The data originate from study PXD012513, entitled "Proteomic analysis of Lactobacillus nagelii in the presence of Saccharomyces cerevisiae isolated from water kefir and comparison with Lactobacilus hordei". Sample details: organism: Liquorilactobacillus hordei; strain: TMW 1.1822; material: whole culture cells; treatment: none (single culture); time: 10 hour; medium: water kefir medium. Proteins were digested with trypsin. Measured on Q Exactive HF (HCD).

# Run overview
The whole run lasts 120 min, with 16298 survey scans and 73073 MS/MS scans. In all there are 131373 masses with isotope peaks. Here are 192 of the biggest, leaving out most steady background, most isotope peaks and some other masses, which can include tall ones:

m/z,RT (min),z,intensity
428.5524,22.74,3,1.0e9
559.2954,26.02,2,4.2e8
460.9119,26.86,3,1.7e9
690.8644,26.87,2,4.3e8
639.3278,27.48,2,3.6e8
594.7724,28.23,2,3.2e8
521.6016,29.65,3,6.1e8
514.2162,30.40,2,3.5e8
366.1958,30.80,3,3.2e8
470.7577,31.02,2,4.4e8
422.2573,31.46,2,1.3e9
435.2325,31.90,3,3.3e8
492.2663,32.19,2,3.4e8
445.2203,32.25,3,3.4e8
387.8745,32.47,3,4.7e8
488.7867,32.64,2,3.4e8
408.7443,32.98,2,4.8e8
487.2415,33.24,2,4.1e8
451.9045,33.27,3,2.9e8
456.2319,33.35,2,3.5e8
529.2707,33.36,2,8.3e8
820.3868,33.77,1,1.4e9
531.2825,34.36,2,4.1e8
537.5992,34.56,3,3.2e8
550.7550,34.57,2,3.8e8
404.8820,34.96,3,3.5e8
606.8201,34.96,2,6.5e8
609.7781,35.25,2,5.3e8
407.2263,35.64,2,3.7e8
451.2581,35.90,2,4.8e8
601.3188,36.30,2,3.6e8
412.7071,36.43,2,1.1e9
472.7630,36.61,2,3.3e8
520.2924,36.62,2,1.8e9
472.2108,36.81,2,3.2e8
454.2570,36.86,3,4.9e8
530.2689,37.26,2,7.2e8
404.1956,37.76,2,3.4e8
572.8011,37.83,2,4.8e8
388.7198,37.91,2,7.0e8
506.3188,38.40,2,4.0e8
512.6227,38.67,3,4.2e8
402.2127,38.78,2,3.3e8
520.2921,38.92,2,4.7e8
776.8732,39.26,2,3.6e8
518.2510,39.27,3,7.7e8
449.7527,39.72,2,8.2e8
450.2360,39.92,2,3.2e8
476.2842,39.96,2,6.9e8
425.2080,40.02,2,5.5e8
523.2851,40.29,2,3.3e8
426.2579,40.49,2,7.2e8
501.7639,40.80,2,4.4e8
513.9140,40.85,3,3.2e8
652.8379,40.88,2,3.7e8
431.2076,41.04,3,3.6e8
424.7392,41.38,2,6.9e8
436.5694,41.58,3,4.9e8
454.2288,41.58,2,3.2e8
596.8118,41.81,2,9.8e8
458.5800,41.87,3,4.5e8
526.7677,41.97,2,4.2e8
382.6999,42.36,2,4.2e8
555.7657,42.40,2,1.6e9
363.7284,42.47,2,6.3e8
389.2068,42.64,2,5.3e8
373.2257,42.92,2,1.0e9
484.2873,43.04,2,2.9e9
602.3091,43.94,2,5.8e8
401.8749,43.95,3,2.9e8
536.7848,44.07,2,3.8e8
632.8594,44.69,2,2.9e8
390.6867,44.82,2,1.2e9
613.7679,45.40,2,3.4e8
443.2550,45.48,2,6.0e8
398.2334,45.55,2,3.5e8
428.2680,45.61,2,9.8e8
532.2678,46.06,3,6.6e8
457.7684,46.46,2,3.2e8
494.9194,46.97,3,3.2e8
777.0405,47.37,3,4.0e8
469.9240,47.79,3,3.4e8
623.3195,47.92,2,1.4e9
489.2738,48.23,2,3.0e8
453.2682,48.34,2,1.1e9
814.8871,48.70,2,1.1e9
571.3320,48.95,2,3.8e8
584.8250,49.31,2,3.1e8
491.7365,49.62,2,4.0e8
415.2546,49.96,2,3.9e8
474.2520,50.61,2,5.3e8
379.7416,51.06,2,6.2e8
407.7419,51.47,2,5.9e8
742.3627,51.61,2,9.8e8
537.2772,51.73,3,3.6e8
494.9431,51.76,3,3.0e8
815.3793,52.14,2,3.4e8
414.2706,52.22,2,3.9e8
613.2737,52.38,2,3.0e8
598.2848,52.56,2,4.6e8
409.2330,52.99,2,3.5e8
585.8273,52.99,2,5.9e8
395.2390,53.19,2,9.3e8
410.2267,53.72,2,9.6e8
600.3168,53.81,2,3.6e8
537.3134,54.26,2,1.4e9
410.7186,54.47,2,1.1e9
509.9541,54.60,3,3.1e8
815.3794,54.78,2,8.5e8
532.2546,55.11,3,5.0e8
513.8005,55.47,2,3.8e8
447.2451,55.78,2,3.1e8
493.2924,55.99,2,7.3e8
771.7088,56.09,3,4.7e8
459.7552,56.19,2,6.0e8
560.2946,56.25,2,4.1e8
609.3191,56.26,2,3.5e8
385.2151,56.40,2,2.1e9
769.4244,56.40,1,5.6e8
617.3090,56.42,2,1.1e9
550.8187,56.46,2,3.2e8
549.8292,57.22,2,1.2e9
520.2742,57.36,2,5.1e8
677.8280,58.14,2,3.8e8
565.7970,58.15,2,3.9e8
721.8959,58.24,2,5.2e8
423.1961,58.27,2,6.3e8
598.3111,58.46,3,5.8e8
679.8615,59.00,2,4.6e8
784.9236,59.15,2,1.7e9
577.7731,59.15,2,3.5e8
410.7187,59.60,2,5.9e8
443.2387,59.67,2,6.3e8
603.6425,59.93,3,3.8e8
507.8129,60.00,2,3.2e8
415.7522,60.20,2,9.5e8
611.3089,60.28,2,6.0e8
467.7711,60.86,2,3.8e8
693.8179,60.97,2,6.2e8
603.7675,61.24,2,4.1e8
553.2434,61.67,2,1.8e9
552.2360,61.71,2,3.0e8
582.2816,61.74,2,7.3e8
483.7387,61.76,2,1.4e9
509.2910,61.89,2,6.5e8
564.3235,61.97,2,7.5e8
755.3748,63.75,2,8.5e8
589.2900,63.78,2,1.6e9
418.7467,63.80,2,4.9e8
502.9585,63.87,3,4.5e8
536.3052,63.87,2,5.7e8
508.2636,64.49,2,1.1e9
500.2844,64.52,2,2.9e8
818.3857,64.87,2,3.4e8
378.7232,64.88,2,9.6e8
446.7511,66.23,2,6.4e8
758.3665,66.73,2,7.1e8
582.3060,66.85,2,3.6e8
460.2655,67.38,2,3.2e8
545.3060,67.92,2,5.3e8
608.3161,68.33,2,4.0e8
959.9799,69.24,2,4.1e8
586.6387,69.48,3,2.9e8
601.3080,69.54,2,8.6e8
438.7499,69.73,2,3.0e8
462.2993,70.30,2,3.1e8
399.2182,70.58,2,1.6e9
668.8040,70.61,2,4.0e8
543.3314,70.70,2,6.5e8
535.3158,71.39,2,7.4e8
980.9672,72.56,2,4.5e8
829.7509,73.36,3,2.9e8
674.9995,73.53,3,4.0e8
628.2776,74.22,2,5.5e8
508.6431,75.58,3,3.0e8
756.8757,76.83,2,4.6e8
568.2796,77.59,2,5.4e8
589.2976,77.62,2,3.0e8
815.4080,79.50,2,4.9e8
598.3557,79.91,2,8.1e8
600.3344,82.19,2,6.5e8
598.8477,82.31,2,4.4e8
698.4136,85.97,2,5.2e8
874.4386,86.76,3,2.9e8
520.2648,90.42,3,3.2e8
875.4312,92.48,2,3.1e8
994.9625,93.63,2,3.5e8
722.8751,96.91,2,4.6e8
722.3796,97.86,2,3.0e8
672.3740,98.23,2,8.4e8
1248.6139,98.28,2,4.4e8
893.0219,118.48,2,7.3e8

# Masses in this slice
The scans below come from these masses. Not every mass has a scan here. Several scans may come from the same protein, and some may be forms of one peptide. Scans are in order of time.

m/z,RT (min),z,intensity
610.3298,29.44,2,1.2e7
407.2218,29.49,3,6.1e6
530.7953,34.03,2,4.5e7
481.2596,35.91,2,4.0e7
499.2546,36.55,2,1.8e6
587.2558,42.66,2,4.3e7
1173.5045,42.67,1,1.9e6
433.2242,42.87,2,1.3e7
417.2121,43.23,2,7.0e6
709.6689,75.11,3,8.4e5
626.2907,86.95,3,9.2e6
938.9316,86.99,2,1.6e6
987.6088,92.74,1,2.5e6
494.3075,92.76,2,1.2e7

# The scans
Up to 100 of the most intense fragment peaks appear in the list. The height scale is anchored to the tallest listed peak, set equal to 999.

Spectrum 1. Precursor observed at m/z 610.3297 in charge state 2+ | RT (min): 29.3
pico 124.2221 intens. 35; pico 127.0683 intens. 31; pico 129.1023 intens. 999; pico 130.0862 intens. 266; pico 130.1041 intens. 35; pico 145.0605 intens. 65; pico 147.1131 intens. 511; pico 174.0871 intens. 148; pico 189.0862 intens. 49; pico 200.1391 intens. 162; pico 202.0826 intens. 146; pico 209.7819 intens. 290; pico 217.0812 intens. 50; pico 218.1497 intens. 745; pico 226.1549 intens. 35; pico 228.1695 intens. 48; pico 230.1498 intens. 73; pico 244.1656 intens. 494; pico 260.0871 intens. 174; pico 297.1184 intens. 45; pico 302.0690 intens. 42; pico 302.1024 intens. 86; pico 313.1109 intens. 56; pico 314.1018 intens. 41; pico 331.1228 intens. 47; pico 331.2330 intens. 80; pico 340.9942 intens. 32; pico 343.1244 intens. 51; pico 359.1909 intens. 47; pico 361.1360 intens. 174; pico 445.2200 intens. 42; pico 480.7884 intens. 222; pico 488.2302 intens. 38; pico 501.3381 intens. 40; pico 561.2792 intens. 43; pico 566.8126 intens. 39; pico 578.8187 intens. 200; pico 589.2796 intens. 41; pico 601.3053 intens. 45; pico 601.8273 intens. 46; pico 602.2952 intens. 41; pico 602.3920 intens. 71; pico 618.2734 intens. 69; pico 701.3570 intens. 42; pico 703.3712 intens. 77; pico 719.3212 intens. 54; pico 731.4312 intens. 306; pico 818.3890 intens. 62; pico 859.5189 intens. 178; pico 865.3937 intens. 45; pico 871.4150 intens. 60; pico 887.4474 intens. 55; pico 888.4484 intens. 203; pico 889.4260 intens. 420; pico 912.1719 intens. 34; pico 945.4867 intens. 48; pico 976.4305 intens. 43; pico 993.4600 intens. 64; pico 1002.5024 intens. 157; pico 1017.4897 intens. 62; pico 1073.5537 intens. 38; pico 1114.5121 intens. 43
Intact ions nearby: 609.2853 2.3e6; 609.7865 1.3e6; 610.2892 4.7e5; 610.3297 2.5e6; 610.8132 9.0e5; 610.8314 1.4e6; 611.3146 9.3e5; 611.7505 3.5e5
Best match: SGDTKETVAIAK
Confidence in the match: 0.99
Not ruled out: none close
Source protein: Fructosamine deglycase (BSQ49_12370, A0A3Q8CB36, Liquorilactobacillus hordei)
Ion assignments: 129.1023 = y1-18, 130.0862 = y1-17, 130.1041 = y1-18 M+1, 145.0605 = b2, 147.1131 = y1, 189.0862 = internal-DT-28, 200.1391 = y2-18, 217.0812 = internal-DT, 218.1497 = y2, 230.1498 = internal-TK, 260.0871 = b3, 331.2330 = y3, 343.1244 = b4-18, 359.1909 = internal-TKE, 361.1360 = b4, 445.2200 = b9(2+), 480.7884 = y9(2+), 501.3381 = y5, 566.8126 = y11(2+), 602.3920 = y6, 618.2734 = b6, 719.3212 = b7, 731.4312 = y7, 818.3890 = b8, 859.5189 = y8, 871.4150 = b9-18, 889.4260 = b9, 1002.5024 = b10, 1073.5537 = b11

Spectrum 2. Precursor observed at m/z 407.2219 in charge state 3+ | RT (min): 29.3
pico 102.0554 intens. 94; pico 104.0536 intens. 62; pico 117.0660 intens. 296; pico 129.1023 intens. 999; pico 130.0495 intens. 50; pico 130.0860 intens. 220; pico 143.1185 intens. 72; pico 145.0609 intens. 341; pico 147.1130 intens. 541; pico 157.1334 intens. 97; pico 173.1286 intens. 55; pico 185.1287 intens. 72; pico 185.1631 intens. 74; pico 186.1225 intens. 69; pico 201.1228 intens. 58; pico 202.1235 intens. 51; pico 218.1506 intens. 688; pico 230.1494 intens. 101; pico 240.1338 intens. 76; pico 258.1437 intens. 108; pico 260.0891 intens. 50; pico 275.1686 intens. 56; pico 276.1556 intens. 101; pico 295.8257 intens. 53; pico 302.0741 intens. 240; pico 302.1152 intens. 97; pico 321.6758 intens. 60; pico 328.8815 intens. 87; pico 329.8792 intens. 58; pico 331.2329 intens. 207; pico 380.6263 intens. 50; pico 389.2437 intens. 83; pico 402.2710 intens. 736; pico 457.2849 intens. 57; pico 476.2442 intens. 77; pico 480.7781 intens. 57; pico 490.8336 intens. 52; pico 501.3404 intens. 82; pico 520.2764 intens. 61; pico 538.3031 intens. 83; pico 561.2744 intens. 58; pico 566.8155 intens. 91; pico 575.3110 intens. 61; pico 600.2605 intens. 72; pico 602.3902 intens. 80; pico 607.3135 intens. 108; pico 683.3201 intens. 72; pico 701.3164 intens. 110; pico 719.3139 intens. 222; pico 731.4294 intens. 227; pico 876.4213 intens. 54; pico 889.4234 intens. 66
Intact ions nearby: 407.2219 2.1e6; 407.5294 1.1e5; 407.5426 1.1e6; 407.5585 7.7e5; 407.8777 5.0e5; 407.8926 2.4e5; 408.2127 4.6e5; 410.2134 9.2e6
Same neutral mass as scan 1, at another charge and at about the same time. The peaks in common include scan 1's b9, y1, y2, y3, y5, y6, y7 and y11(2+).
Best match: SGDTKETVAIAK
Confidence in the match: 0.99
Not ruled out: none close
Source protein: Fructosamine deglycase (BSQ49_12370, A0A3Q8CB36, Liquorilactobacillus hordei)
Ion assignments: 102.0554 = immonium E, 117.0660 = a2, 129.1023 = y1-18, 130.0860 = y1-17, 145.0609 = b2, 147.1130 = y1, 157.1334 = internal-AI-28, 185.1287 = internal-AI, 201.1228 = y2-17, 218.1506 = y2, 230.1494 = internal-TK, 240.1338 = internal-KE-18, 258.1437 = internal-KE, 260.0891 = b3, 331.2329 = y3, 402.2710 = y4, 501.3404 = y5, 538.3031 = y10(2+), 566.8155 = y11(2+), 600.2605 = b6-18, 602.3902 = y6, 701.3164 = b7-18, 719.3139 = b7, 731.4294 = y7, 889.4234 = b9

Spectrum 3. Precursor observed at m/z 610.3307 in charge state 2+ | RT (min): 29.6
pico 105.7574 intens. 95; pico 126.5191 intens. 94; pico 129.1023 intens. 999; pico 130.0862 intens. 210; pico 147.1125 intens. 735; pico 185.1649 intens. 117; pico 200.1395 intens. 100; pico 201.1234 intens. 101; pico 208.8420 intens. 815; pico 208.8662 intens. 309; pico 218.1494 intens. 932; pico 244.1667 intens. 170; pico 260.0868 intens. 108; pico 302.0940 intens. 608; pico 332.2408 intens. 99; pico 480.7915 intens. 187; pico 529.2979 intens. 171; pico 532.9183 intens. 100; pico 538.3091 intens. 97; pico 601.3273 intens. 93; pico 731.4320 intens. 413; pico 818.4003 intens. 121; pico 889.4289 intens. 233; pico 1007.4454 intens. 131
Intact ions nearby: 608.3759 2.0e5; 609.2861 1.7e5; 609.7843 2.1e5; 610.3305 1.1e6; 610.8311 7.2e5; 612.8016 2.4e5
The same precursor as scan 1 and at about the same time. Recurring here: scan 1's b3, b8, b9, y1, y2, y7 and y9(2+).
Best match: SGDTKETVAIAK
Confidence in the match: 0.99
Not ruled out: none close
Source protein: Fructosamine deglycase (BSQ49_12370, A0A3Q8CB36, Liquorilactobacillus hordei)
Ion assignments: 129.1023 = y1-18, 130.0862 = y1-17, 147.1125 = y1, 200.1395 = y2-18, 201.1234 = y2-17, 218.1494 = y2, 260.0868 = b3, 480.7915 = y9(2+), 529.2979 = y10-18(2+), 538.3091 = y10(2+), 601.3273 = precursor-18(2+), 731.4320 = y7, 818.4003 = b8, 889.4289 = b9

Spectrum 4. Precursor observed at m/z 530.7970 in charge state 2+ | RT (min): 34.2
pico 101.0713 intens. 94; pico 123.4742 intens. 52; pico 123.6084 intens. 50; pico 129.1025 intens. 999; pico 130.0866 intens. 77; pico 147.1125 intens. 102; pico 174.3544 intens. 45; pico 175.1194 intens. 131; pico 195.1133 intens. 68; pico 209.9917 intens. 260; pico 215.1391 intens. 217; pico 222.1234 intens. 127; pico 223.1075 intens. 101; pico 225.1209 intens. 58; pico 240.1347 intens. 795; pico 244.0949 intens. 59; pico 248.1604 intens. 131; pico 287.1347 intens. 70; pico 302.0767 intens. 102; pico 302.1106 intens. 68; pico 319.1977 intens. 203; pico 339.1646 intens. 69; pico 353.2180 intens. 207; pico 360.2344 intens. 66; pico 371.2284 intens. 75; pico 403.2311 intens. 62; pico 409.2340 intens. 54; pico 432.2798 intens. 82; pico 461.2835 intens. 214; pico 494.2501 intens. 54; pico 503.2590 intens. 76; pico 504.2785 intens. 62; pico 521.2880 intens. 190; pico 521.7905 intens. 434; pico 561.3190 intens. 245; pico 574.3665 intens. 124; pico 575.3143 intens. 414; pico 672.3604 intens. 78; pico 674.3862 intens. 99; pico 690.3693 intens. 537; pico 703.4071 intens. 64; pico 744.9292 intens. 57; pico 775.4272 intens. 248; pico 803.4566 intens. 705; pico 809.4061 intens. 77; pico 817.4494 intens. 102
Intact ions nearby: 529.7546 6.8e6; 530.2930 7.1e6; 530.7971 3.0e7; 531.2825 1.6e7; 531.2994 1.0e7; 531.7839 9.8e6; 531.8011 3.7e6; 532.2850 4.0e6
Best match: EKIEEIATK
Confidence in the match: 0.99
Not ruled out: none close
Source protein: Fructosamine deglycase (BSQ49_12370, A0A3Q8CB36, Liquorilactobacillus hordei)
Ion assignments: 129.1025 = y1-18, 130.0866 = y1-17, 147.1125 = y1, 240.1347 = b2-18, 248.1604 = y2, 319.1977 = y3, 353.2180 = b3-18, 371.2284 = b3, 432.2798 = y4, 521.7905 = precursor-18(2+), 561.3190 = y5, 672.3604 = y6-18, 690.3693 = y6, 803.4566 = y7
Apparently also in the isolation window: ELNELTGKR, 2+, precursor 530.29. Ions: 175.1194 = y1, 360.2344 = y3, 461.2835 = y4, 574.3665 = y5, 703.4071 = y6, 817.4494 = y7

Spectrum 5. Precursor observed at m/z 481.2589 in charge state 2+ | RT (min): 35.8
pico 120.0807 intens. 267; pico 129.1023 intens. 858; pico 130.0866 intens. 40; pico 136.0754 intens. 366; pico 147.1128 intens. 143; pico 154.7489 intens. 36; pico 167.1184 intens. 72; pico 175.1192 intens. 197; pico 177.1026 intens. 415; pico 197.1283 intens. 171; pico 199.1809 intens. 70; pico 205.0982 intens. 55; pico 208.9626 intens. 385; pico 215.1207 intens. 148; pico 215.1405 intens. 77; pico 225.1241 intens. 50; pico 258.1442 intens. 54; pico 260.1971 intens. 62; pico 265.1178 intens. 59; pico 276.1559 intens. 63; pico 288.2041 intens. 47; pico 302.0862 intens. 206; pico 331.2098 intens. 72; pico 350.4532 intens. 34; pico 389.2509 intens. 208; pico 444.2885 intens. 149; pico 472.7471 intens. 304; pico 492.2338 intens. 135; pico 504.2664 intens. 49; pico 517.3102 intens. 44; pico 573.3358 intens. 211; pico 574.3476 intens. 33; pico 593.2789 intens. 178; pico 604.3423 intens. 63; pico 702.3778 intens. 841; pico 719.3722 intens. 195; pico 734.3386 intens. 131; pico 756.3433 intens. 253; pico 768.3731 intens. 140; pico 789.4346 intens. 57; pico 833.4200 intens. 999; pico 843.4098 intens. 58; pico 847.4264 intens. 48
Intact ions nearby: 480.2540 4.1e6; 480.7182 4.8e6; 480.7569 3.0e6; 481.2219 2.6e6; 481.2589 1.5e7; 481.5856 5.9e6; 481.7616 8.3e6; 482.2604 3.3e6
Best match: KMEELGVR
Confidence in the match: 0.99
Not ruled out: none close
Source protein: Fructosamine deglycase (BSQ49_12370, A0A3Q8CB36, Liquorilactobacillus hordei)
Ion assignments: 175.1192 = y1, 331.2098 = y3, 444.2885 = y4, 472.7471 = precursor-17(2+), 573.3358 = y5, 702.3778 = y6, 833.4200 = y7
Apparently also in the isolation window: ELDSQTIR, 2+, precursor 481.25. Ions: 288.2041 = y2, 389.2509 = y3, 517.3102 = y4, 604.3423 = y5, 719.3722 = y6

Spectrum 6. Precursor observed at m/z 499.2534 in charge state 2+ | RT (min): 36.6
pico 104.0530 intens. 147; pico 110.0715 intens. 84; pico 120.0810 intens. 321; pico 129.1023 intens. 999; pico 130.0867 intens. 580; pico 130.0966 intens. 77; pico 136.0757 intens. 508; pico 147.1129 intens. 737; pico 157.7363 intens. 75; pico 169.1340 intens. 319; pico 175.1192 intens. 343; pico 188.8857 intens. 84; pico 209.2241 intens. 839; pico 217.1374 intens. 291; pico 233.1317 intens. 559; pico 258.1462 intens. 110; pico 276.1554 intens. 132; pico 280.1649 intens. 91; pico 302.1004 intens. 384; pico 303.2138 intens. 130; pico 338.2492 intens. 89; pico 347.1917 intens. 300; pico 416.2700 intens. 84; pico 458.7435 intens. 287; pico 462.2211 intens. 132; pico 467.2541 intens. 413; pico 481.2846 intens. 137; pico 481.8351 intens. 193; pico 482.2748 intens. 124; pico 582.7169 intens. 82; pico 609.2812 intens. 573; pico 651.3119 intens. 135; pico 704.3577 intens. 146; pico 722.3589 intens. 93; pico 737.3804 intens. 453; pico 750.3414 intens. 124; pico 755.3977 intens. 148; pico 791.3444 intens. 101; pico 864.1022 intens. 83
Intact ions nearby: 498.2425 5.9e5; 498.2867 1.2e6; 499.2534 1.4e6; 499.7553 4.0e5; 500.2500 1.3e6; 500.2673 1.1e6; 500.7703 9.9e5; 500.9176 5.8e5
Best match: M(ox)LKFDAEK
Confidence in the match: 0.99
Not ruled out: none close
Source protein: Fructosamine deglycase (BSQ49_12370, A0A3Q8CB36, Liquorilactobacillus hordei)
Ion assignments: 104.0530 = immonium M, 120.0810 = immonium F, 129.1023 = y1-18, 130.0867 = y1-17, 147.1129 = y1, 233.1317 = a2, 258.1462 = y2-18, 276.1554 = y2, 347.1917 = y3, 462.2211 = y4, 467.2541 = precursor-64(2+), 609.2812 = y5, 651.3119 = b5, 722.3589 = b6, 737.3804 = y6

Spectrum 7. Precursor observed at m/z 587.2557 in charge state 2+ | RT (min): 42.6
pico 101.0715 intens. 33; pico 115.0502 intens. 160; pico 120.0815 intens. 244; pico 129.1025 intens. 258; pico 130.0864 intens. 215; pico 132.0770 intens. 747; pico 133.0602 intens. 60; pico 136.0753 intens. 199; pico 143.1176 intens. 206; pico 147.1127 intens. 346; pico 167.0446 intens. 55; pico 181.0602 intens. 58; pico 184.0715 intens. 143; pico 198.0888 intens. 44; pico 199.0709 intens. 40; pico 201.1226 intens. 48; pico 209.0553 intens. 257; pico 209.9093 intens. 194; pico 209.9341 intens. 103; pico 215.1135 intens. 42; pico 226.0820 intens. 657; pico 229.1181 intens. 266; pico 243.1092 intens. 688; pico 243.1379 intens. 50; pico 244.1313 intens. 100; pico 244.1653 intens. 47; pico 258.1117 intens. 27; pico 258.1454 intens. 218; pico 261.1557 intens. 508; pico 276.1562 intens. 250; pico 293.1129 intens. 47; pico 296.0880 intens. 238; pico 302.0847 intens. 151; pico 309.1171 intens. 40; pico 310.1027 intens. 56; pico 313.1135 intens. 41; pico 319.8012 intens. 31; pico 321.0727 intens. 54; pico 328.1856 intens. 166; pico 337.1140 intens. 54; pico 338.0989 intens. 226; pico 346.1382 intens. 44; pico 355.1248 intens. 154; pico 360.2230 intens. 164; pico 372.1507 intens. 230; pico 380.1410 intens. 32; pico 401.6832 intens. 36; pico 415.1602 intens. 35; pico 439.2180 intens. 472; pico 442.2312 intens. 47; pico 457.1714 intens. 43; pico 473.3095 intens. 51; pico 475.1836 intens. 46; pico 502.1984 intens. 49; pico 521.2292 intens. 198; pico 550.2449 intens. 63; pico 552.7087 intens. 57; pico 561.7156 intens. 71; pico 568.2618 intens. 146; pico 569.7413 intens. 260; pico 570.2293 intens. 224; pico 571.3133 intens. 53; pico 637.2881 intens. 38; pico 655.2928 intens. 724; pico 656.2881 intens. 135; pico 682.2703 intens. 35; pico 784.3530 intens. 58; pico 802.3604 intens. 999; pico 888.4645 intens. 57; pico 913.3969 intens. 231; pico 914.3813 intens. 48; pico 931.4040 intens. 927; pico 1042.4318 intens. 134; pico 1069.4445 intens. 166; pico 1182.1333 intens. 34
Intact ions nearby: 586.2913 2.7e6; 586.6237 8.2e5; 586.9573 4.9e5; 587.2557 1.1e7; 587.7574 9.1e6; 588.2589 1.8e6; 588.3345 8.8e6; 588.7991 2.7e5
Best match: NQEFSEYEK
Confidence in the match: 0.99
Not ruled out: none close
Source protein: Fructosamine deglycase (BSQ49_12370, A0A3Q8CB36, Liquorilactobacillus hordei)
Ion assignments: 101.0715 = immonium Q, 120.0815 = immonium F, 129.1025 = y1-18, 130.0864 = y1-17, 136.0753 = immonium Y, 147.1127 = y1, 215.1135 = a2, 226.0820 = b2-17, 243.1092 = b2, 258.1454 = y2-18, 276.1562 = y2, 293.1129 = internal-EY, 355.1248 = b3-17, 372.1507 = b3, 401.6832 = y6(2+), 439.2180 = y3, 521.2292 = y8-18(2+), 550.2449 = y4-18, 568.2618 = y4, 637.2881 = y5-18, 655.2928 = y5, 784.3530 = y6-18, 802.3604 = y6, 913.3969 = y7-18, 914.3813 = y7-17, 931.4040 = y7, 1042.4318 = y8-17

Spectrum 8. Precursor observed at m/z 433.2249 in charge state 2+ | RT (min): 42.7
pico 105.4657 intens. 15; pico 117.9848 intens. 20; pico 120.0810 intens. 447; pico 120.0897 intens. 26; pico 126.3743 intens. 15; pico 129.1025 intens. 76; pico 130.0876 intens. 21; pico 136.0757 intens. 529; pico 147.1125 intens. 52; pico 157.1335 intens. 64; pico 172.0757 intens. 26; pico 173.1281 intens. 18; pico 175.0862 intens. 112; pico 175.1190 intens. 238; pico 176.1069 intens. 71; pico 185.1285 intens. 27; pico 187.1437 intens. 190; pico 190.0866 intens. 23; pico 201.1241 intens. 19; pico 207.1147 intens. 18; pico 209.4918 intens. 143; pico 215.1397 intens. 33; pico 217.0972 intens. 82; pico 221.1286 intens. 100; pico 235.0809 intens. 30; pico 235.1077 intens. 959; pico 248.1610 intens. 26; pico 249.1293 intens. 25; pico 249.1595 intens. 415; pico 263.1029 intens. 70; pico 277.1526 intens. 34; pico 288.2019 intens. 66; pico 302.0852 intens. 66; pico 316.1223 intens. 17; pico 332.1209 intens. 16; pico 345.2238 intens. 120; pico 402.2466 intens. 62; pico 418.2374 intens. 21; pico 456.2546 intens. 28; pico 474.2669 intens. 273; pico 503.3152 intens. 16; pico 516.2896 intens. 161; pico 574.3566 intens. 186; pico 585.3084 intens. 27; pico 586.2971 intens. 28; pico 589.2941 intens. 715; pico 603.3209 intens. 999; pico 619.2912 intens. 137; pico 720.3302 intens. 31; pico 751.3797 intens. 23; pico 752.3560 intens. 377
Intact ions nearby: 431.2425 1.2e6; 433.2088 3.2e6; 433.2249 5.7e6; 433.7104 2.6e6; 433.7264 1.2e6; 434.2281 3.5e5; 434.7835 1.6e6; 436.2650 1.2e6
Best match: LYDEGIR
Confidence in the match: 0.99
Not ruled out: none close
Source protein: Fructosamine deglycase (BSQ49_12370, A0A3Q8CB36, Liquorilactobacillus hordei)
Ion assignments: 136.0757 = immonium Y, 175.1190 = y1, 249.1595 = a2, 277.1526 = b2, 288.2019 = y2, 345.2238 = y3, 456.2546 = y4-18, 474.2669 = y4, 589.2941 = y5, 752.3560 = y6

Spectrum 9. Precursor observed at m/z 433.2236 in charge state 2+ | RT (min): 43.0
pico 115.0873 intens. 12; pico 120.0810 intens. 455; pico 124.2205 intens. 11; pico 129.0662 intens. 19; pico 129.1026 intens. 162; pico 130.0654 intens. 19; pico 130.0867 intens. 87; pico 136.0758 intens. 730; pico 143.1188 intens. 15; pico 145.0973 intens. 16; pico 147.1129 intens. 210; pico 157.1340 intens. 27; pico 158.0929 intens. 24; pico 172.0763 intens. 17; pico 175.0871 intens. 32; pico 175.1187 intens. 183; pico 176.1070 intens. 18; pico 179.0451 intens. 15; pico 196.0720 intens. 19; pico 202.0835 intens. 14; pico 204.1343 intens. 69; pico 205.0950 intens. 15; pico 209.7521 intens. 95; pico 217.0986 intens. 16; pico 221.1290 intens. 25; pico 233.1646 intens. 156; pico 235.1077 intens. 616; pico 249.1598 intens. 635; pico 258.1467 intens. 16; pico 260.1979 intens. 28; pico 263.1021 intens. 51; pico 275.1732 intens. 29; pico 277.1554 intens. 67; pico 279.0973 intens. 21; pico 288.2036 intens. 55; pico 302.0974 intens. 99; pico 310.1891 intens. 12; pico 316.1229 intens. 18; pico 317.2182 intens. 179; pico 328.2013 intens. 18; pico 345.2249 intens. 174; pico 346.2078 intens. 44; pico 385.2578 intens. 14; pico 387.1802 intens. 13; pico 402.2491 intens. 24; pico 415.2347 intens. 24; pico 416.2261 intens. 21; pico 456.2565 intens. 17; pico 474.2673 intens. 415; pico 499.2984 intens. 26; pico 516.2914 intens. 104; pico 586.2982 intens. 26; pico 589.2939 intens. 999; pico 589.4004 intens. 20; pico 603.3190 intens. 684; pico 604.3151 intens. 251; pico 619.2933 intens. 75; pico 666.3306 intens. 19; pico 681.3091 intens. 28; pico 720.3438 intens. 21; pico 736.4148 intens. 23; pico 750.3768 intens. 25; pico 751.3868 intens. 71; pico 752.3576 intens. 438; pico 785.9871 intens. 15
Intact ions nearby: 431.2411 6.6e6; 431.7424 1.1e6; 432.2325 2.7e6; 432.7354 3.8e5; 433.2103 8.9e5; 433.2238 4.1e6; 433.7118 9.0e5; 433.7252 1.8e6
Same precursor as scan 8 and at about the same time. The peaks in common include scan 8's b2, y1, y2, y3, y4, y5 and y6.
Best match: LYDEGIR
Confidence in the match: 0.99
Not ruled out: none close
Source protein: Fructosamine deglycase (BSQ49_12370, A0A3Q8CB36, Liquorilactobacillus hordei)
Ion assignments: 136.0758 = immonium Y, 158.0929 = y1-17, 175.1187 = y1, 249.1598 = a2, 277.1554 = b2, 279.0973 = internal-YD, 288.2036 = y2, 302.0974 = internal-DEG, 328.2013 = y3-17, 345.2249 = y3, 456.2565 = y4-18, 474.2673 = y4, 589.2939 = y5, 752.3576 = y6

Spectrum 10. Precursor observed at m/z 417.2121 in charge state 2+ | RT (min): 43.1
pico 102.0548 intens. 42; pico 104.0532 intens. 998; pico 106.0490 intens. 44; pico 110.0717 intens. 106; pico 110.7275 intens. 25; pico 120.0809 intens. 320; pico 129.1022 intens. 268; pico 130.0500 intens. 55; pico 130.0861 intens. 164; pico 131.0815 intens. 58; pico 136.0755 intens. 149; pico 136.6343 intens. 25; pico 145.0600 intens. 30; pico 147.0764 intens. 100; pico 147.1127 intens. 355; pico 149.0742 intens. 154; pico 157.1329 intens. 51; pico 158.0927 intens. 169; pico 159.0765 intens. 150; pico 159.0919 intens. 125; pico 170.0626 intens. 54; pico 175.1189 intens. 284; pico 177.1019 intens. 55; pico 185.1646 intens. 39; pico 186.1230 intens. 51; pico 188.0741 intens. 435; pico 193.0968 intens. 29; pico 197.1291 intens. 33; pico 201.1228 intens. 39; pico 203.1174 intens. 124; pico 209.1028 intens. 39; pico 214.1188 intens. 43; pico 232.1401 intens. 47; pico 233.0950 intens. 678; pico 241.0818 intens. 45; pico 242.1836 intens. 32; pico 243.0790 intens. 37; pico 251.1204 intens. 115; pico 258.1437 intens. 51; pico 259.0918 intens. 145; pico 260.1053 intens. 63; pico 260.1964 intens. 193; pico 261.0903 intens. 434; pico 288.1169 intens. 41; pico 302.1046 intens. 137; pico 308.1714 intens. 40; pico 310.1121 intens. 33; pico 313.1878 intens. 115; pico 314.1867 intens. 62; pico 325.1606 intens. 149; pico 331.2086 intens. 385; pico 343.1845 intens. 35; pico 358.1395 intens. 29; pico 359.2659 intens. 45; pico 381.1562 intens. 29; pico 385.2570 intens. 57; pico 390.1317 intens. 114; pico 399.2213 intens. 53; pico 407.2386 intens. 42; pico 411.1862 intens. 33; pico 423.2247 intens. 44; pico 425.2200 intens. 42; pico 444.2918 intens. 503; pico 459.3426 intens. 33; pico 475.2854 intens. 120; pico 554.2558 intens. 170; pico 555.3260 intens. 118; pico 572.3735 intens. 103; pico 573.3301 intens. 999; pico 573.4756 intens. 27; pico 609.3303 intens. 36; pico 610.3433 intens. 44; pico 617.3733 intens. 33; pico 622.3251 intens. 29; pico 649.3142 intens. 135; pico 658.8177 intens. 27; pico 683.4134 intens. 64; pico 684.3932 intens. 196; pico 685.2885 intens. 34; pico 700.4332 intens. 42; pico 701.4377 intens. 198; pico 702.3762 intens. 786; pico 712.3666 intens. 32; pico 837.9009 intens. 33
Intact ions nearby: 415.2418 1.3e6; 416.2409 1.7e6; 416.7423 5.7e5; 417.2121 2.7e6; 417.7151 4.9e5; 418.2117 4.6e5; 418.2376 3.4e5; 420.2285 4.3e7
Relative to scan 5, this peptide measures about 128.09 Da lighter. Recurring here: that scan's y1, y3, y4, y5 and y6.
Best match: MEELGVR
Confidence in the match: 0.99
Not ruled out: none close
Source protein: Fructosamine deglycase (BSQ49_12370, A0A3Q8CB36, Liquorilactobacillus hordei)
Ion assignments: 102.0548 = immonium E, 104.0532 = immonium M, 158.0927 = y1-17, 175.1189 = y1, 233.0950 = a2, 241.0818 = internal-EE-18, 243.0790 = b2-18, 259.0918 = internal-EE, 261.0903 = b2, 331.2086 = y3, 390.1317 = b3, 399.2213 = internal-ELGV, 444.2918 = y4, 555.3260 = y5-18, 573.3301 = y5, 702.3762 = y6

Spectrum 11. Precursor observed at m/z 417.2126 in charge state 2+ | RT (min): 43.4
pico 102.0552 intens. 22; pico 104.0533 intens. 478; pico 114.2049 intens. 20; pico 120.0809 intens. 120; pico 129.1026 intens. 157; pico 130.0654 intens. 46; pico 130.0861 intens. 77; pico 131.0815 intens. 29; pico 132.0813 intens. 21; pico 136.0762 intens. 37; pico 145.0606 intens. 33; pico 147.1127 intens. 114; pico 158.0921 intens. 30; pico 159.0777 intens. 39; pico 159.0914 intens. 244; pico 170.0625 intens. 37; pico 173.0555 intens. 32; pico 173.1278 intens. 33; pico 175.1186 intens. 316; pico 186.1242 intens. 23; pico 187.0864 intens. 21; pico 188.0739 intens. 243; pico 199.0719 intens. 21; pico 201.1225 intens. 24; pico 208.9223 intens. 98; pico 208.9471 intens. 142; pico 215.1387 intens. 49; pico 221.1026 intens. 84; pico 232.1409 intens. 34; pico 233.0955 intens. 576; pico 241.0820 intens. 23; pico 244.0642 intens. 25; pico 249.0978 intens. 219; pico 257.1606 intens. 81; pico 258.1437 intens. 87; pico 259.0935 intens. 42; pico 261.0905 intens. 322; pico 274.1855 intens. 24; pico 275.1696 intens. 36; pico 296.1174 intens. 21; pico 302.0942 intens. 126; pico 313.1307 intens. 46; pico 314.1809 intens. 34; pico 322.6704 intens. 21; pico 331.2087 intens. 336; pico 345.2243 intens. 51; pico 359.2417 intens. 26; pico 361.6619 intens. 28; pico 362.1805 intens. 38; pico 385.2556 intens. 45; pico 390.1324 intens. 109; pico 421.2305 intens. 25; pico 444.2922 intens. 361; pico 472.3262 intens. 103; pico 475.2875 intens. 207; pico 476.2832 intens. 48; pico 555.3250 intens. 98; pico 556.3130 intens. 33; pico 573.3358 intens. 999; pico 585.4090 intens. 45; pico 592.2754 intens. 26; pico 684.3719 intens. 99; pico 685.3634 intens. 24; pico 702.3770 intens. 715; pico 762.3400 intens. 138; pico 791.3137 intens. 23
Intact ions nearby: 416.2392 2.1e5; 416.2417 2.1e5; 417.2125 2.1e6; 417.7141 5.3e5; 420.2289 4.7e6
The same precursor as scan 10 and at about the same time. The peaks in common include that scan's b2, b3, y1, y3, y4, y5 and y6.
Best match: MEELGVR
Confidence in the match: 0.99
Not ruled out: none close
Source protein: Fructosamine deglycase (BSQ49_12370, A0A3Q8CB36, Liquorilactobacillus hordei)
Ion assignments: 102.0552 = immonium E, 104.0533 = immonium M, 158.0921 = y1-17, 175.1186 = y1, 233.0955 = a2, 241.0820 = internal-EE-18, 257.1606 = y2-17, 259.0935 = internal-EE, 261.0905 = b2, 274.1855 = y2, 314.1809 = y3-17, 331.2087 = y3, 390.1324 = b3, 444.2922 = y4, 555.3250 = y5-18, 556.3130 = y5-17, 573.3358 = y5, 684.3719 = y6-18, 702.3770 = y6

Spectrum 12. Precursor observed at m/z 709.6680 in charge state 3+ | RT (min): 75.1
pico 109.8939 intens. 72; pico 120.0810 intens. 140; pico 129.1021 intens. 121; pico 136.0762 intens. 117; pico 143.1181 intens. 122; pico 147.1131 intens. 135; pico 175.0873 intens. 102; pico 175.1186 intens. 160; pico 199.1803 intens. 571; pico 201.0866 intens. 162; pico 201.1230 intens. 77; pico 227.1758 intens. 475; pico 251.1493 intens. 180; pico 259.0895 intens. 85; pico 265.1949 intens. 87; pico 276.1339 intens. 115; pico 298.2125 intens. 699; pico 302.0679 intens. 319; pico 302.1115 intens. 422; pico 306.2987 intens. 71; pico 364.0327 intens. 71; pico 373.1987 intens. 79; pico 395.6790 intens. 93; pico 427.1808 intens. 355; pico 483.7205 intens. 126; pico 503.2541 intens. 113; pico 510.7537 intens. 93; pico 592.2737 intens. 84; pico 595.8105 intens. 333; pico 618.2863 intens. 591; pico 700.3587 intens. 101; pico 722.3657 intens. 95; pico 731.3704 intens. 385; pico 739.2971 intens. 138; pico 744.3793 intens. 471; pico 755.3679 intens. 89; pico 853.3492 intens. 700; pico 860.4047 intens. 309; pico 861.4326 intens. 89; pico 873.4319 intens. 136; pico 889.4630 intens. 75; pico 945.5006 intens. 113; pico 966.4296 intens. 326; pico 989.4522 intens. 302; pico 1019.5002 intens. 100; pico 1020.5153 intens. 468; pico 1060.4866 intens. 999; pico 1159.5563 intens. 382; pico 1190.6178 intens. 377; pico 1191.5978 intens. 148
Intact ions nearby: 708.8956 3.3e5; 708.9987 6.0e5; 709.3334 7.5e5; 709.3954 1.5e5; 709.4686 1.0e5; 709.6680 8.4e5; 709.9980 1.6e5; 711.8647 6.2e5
Best match: HLPEDM(ox)NLVAEEIDEQAR at M+2
Confidence in the match: 0.99
Not ruled out: none close
Source protein: Fructosamine deglycase (BSQ49_12370, A0A3Q8CB36, Liquorilactobacillus hordei)
Ion assignments: 175.1186 = y1, 201.0866 = internal-AE, 251.1493 = b2, 259.0895 = internal-EE, 427.1808 = b7(2+), 483.7205 = b8(2+), 503.2541 = y4, 592.2737 = b5, 618.2863 = y5, 731.3704 = y6, 739.2971 = b6, 853.3492 = b7, 860.4047 = y7, 966.4296 = b8, 989.4522 = y8, 1060.4866 = y9, 1159.5563 = y10

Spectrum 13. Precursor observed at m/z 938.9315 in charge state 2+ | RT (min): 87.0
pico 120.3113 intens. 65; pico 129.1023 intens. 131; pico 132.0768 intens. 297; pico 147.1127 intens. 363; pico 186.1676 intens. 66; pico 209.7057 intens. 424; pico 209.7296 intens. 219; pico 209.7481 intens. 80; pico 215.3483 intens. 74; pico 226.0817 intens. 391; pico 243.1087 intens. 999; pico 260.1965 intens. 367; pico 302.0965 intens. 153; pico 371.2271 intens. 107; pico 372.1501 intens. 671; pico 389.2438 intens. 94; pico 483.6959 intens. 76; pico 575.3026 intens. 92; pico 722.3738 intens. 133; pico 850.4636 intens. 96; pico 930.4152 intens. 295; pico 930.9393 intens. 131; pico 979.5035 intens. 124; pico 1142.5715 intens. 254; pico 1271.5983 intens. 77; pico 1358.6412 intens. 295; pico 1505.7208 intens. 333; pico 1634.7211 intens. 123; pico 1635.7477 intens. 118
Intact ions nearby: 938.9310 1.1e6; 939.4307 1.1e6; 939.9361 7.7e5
Relative to scan 7, the neutral mass is about 703.35 Da heavier. Shared peaks include that scan's b2, b3 and y1. Moved by the same mass: scan 7's y2 to 979.5035 (y8 here), y3 to 1142.5715 (y9 here), y4 to 1271.5983 (y10 here), y5 to 1358.6412 (y11 here), y6 to 1505.7208 (y12 here).
Best match: NQEFSEYEKFADELK
Confidence in the match: 0.99
Not ruled out: none close
Source protein: Fructosamine deglycase (BSQ49_12370, A0A3Q8CB36, Liquorilactobacillus hordei)
Ion assignments: 129.1023 = y1-18, 147.1127 = y1, 226.0817 = b2-17, 243.1087 = b2, 260.1965 = y2, 371.2271 = y3-18, 372.1501 = b3, 389.2438 = y3, 575.3026 = y5, 722.3738 = y6, 850.4636 = y7, 930.4152 = precursor-17(2+), 979.5035 = y8, 1142.5715 = y9, 1271.5983 = y10, 1358.6412 = y11, 1505.7208 = y12

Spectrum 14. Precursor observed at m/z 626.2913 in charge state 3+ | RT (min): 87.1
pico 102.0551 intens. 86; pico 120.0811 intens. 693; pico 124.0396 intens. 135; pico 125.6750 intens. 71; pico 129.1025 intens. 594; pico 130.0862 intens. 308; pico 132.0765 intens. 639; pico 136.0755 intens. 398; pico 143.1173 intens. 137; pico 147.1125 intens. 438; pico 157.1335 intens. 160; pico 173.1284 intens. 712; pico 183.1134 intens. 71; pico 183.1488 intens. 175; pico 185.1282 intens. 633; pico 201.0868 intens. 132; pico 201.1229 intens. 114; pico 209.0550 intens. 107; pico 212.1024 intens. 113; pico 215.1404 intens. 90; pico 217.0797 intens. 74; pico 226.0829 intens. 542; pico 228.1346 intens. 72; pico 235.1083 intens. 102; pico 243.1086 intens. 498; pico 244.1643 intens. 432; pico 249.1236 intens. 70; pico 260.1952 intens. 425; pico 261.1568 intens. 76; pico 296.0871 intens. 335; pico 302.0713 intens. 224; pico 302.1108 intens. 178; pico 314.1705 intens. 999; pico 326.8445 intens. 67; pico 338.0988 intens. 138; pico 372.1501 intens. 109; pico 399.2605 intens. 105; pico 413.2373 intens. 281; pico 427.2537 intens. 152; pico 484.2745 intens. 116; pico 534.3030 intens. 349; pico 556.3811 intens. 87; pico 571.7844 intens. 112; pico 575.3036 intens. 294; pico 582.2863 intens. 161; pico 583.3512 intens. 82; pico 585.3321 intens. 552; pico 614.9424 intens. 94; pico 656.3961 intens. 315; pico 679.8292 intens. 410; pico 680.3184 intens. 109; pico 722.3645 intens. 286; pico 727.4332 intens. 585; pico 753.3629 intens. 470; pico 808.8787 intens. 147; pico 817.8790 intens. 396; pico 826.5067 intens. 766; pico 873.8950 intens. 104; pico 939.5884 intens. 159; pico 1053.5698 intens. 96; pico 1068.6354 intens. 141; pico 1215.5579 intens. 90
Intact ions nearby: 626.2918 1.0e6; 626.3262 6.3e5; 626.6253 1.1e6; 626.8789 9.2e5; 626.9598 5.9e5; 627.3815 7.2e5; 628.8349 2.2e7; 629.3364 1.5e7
The same neutral mass as scan 13, at another charge and at about the same time. Recurring here: scan 13's b2, b3, y1, y2, y5 and y6.
Best match: NQEFSEYEKFADELK
Confidence in the match: 0.99
Not ruled out: none close
Source protein: Fructosamine deglycase (BSQ49_12370, A0A3Q8CB36, Liquorilactobacillus hordei)
Ion assignments: 102.0551 = immonium E, 120.0811 = immonium F, 129.1025 = y1-18, 130.0862 = y1-17, 136.0755 = immonium Y, 147.1125 = y1, 226.0829 = b2-17, 243.1086 = b2, 260.1952 = y2, 372.1501 = b3, 571.7844 = y9(2+), 575.3036 = y5, 679.8292 = y11(2+), 722.3645 = y6, 753.3629 = y12(2+), 808.8787 = y13-18(2+), 817.8790 = y13(2+)

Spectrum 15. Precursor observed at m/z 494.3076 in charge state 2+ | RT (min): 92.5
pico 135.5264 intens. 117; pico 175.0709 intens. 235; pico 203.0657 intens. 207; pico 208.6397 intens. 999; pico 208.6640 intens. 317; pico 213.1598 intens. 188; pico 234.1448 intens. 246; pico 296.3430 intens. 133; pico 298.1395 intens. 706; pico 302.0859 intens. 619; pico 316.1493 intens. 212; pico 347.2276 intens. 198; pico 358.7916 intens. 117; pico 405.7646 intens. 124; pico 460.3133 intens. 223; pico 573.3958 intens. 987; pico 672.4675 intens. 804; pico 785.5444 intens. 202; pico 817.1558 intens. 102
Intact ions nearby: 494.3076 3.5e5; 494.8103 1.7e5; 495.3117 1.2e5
Best match: DSLVILLSK
Confidence in the match: 0.99
Not ruled out: none close
Source protein: Fructosamine deglycase (BSQ49_12370, A0A3Q8CB36, Liquorilactobacillus hordei)
Ion assignments: 175.0709 = a2, 203.0657 = b2, 213.1598 = internal-LV, 234.1448 = y2, 298.1395 = b3-18, 316.1493 = b3, 347.2276 = y3, 460.3133 = y4, 573.3958 = y5, 672.4675 = y6, 785.5444 = y7

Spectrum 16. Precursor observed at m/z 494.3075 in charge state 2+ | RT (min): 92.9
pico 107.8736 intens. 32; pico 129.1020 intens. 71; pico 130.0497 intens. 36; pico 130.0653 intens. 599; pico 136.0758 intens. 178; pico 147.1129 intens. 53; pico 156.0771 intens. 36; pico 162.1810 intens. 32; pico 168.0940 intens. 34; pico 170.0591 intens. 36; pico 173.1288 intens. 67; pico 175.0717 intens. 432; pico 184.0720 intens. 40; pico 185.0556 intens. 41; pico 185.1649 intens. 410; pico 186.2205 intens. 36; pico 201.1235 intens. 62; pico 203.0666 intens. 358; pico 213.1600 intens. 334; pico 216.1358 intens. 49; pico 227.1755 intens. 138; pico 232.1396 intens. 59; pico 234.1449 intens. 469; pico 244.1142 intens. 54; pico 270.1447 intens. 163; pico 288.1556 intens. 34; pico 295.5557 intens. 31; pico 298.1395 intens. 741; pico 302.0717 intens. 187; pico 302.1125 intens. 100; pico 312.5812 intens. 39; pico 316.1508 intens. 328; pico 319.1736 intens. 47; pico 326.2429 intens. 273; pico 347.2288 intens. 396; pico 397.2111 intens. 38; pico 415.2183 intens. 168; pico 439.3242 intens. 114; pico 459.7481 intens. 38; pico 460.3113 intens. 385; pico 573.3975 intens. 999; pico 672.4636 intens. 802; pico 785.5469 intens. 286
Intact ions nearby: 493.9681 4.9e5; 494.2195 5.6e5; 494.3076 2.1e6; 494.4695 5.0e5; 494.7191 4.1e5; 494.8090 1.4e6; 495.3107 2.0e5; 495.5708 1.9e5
The same precursor as scan 15 and at about the same time. Shared peaks include scan 15's b2, b3, y2, y3, y4, y5, y6 and y7.
Best match: DSLVILLSK
Confidence in the match: 0.99
Not ruled out: none close
Source protein: Fructosamine deglycase (BSQ49_12370, A0A3Q8CB36, Liquorilactobacillus hordei)
Ion assignments: 129.1020 = y1-18, 147.1129 = y1, 173.1288 = internal-SL-28, 175.0717 = a2, 185.0556 = b2-18, 185.1649 = internal-LV-28, 201.1235 = internal-SL, 203.0666 = b2, 213.1600 = internal-LV, 216.1358 = y2-18, 227.1755 = internal-IL, 234.1449 = y2, 288.1556 = a3, 298.1395 = b3-18, 316.1508 = b3, 326.2429 = internal-LVI, 347.2288 = y3, 397.2111 = b4-18, 415.2183 = b4, 460.3113 = y4, 573.3975 = y5, 672.4636 = y6, 785.5469 = y7

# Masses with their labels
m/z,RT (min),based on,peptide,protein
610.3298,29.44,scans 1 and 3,SGDTKETVAIAK,Fructosamine deglycase (A0A3Q8CB36)
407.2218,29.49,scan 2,SGDTKETVAIAK,Fructosamine deglycase (A0A3Q8CB36)
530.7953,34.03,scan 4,EKIEEIATK,Fructosamine deglycase (A0A3Q8CB36)
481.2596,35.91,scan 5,KMEELGVR,Fructosamine deglycase (A0A3Q8CB36)
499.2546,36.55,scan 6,M(ox)LKFDAEK,Fructosamine deglycase (A0A3Q8CB36)
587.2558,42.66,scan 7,NQEFSEYEK,Fructosamine deglycase (A0A3Q8CB36)
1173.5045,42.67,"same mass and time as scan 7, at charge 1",NQEFSEYEK,Fructosamine deglycase (A0A3Q8CB36)
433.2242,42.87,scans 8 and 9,LYDEGIR,Fructosamine deglycase (A0A3Q8CB36)
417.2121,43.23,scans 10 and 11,MEELGVR,Fructosamine deglycase (A0A3Q8CB36)
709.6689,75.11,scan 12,HLPEDM(ox)NLVAEEIDEQAR at M+2,Fructosamine deglycase (A0A3Q8CB36)
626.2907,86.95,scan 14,NQEFSEYEKFADELK,Fructosamine deglycase (A0A3Q8CB36)
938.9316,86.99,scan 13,NQEFSEYEKFADELK,Fructosamine deglycase (A0A3Q8CB36)
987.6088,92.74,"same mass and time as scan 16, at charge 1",DSLVILLSK,Fructosamine deglycase (A0A3Q8CB36)
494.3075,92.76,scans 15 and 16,DSLVILLSK,Fructosamine deglycase (A0A3Q8CB36)

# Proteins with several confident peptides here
- Scans 1, 2, 3, 4, 5, 6, 7, 8, 9, 10, 11, 12, 13, 14, 15 and 16: 10 peptides of Fructosamine deglycase (BSQ49_12370, A0A3Q8CB36, Liquorilactobacillus hordei). These scans cover residues 1-8, 21-36, 84-112 and 155-187 of its 332 residues.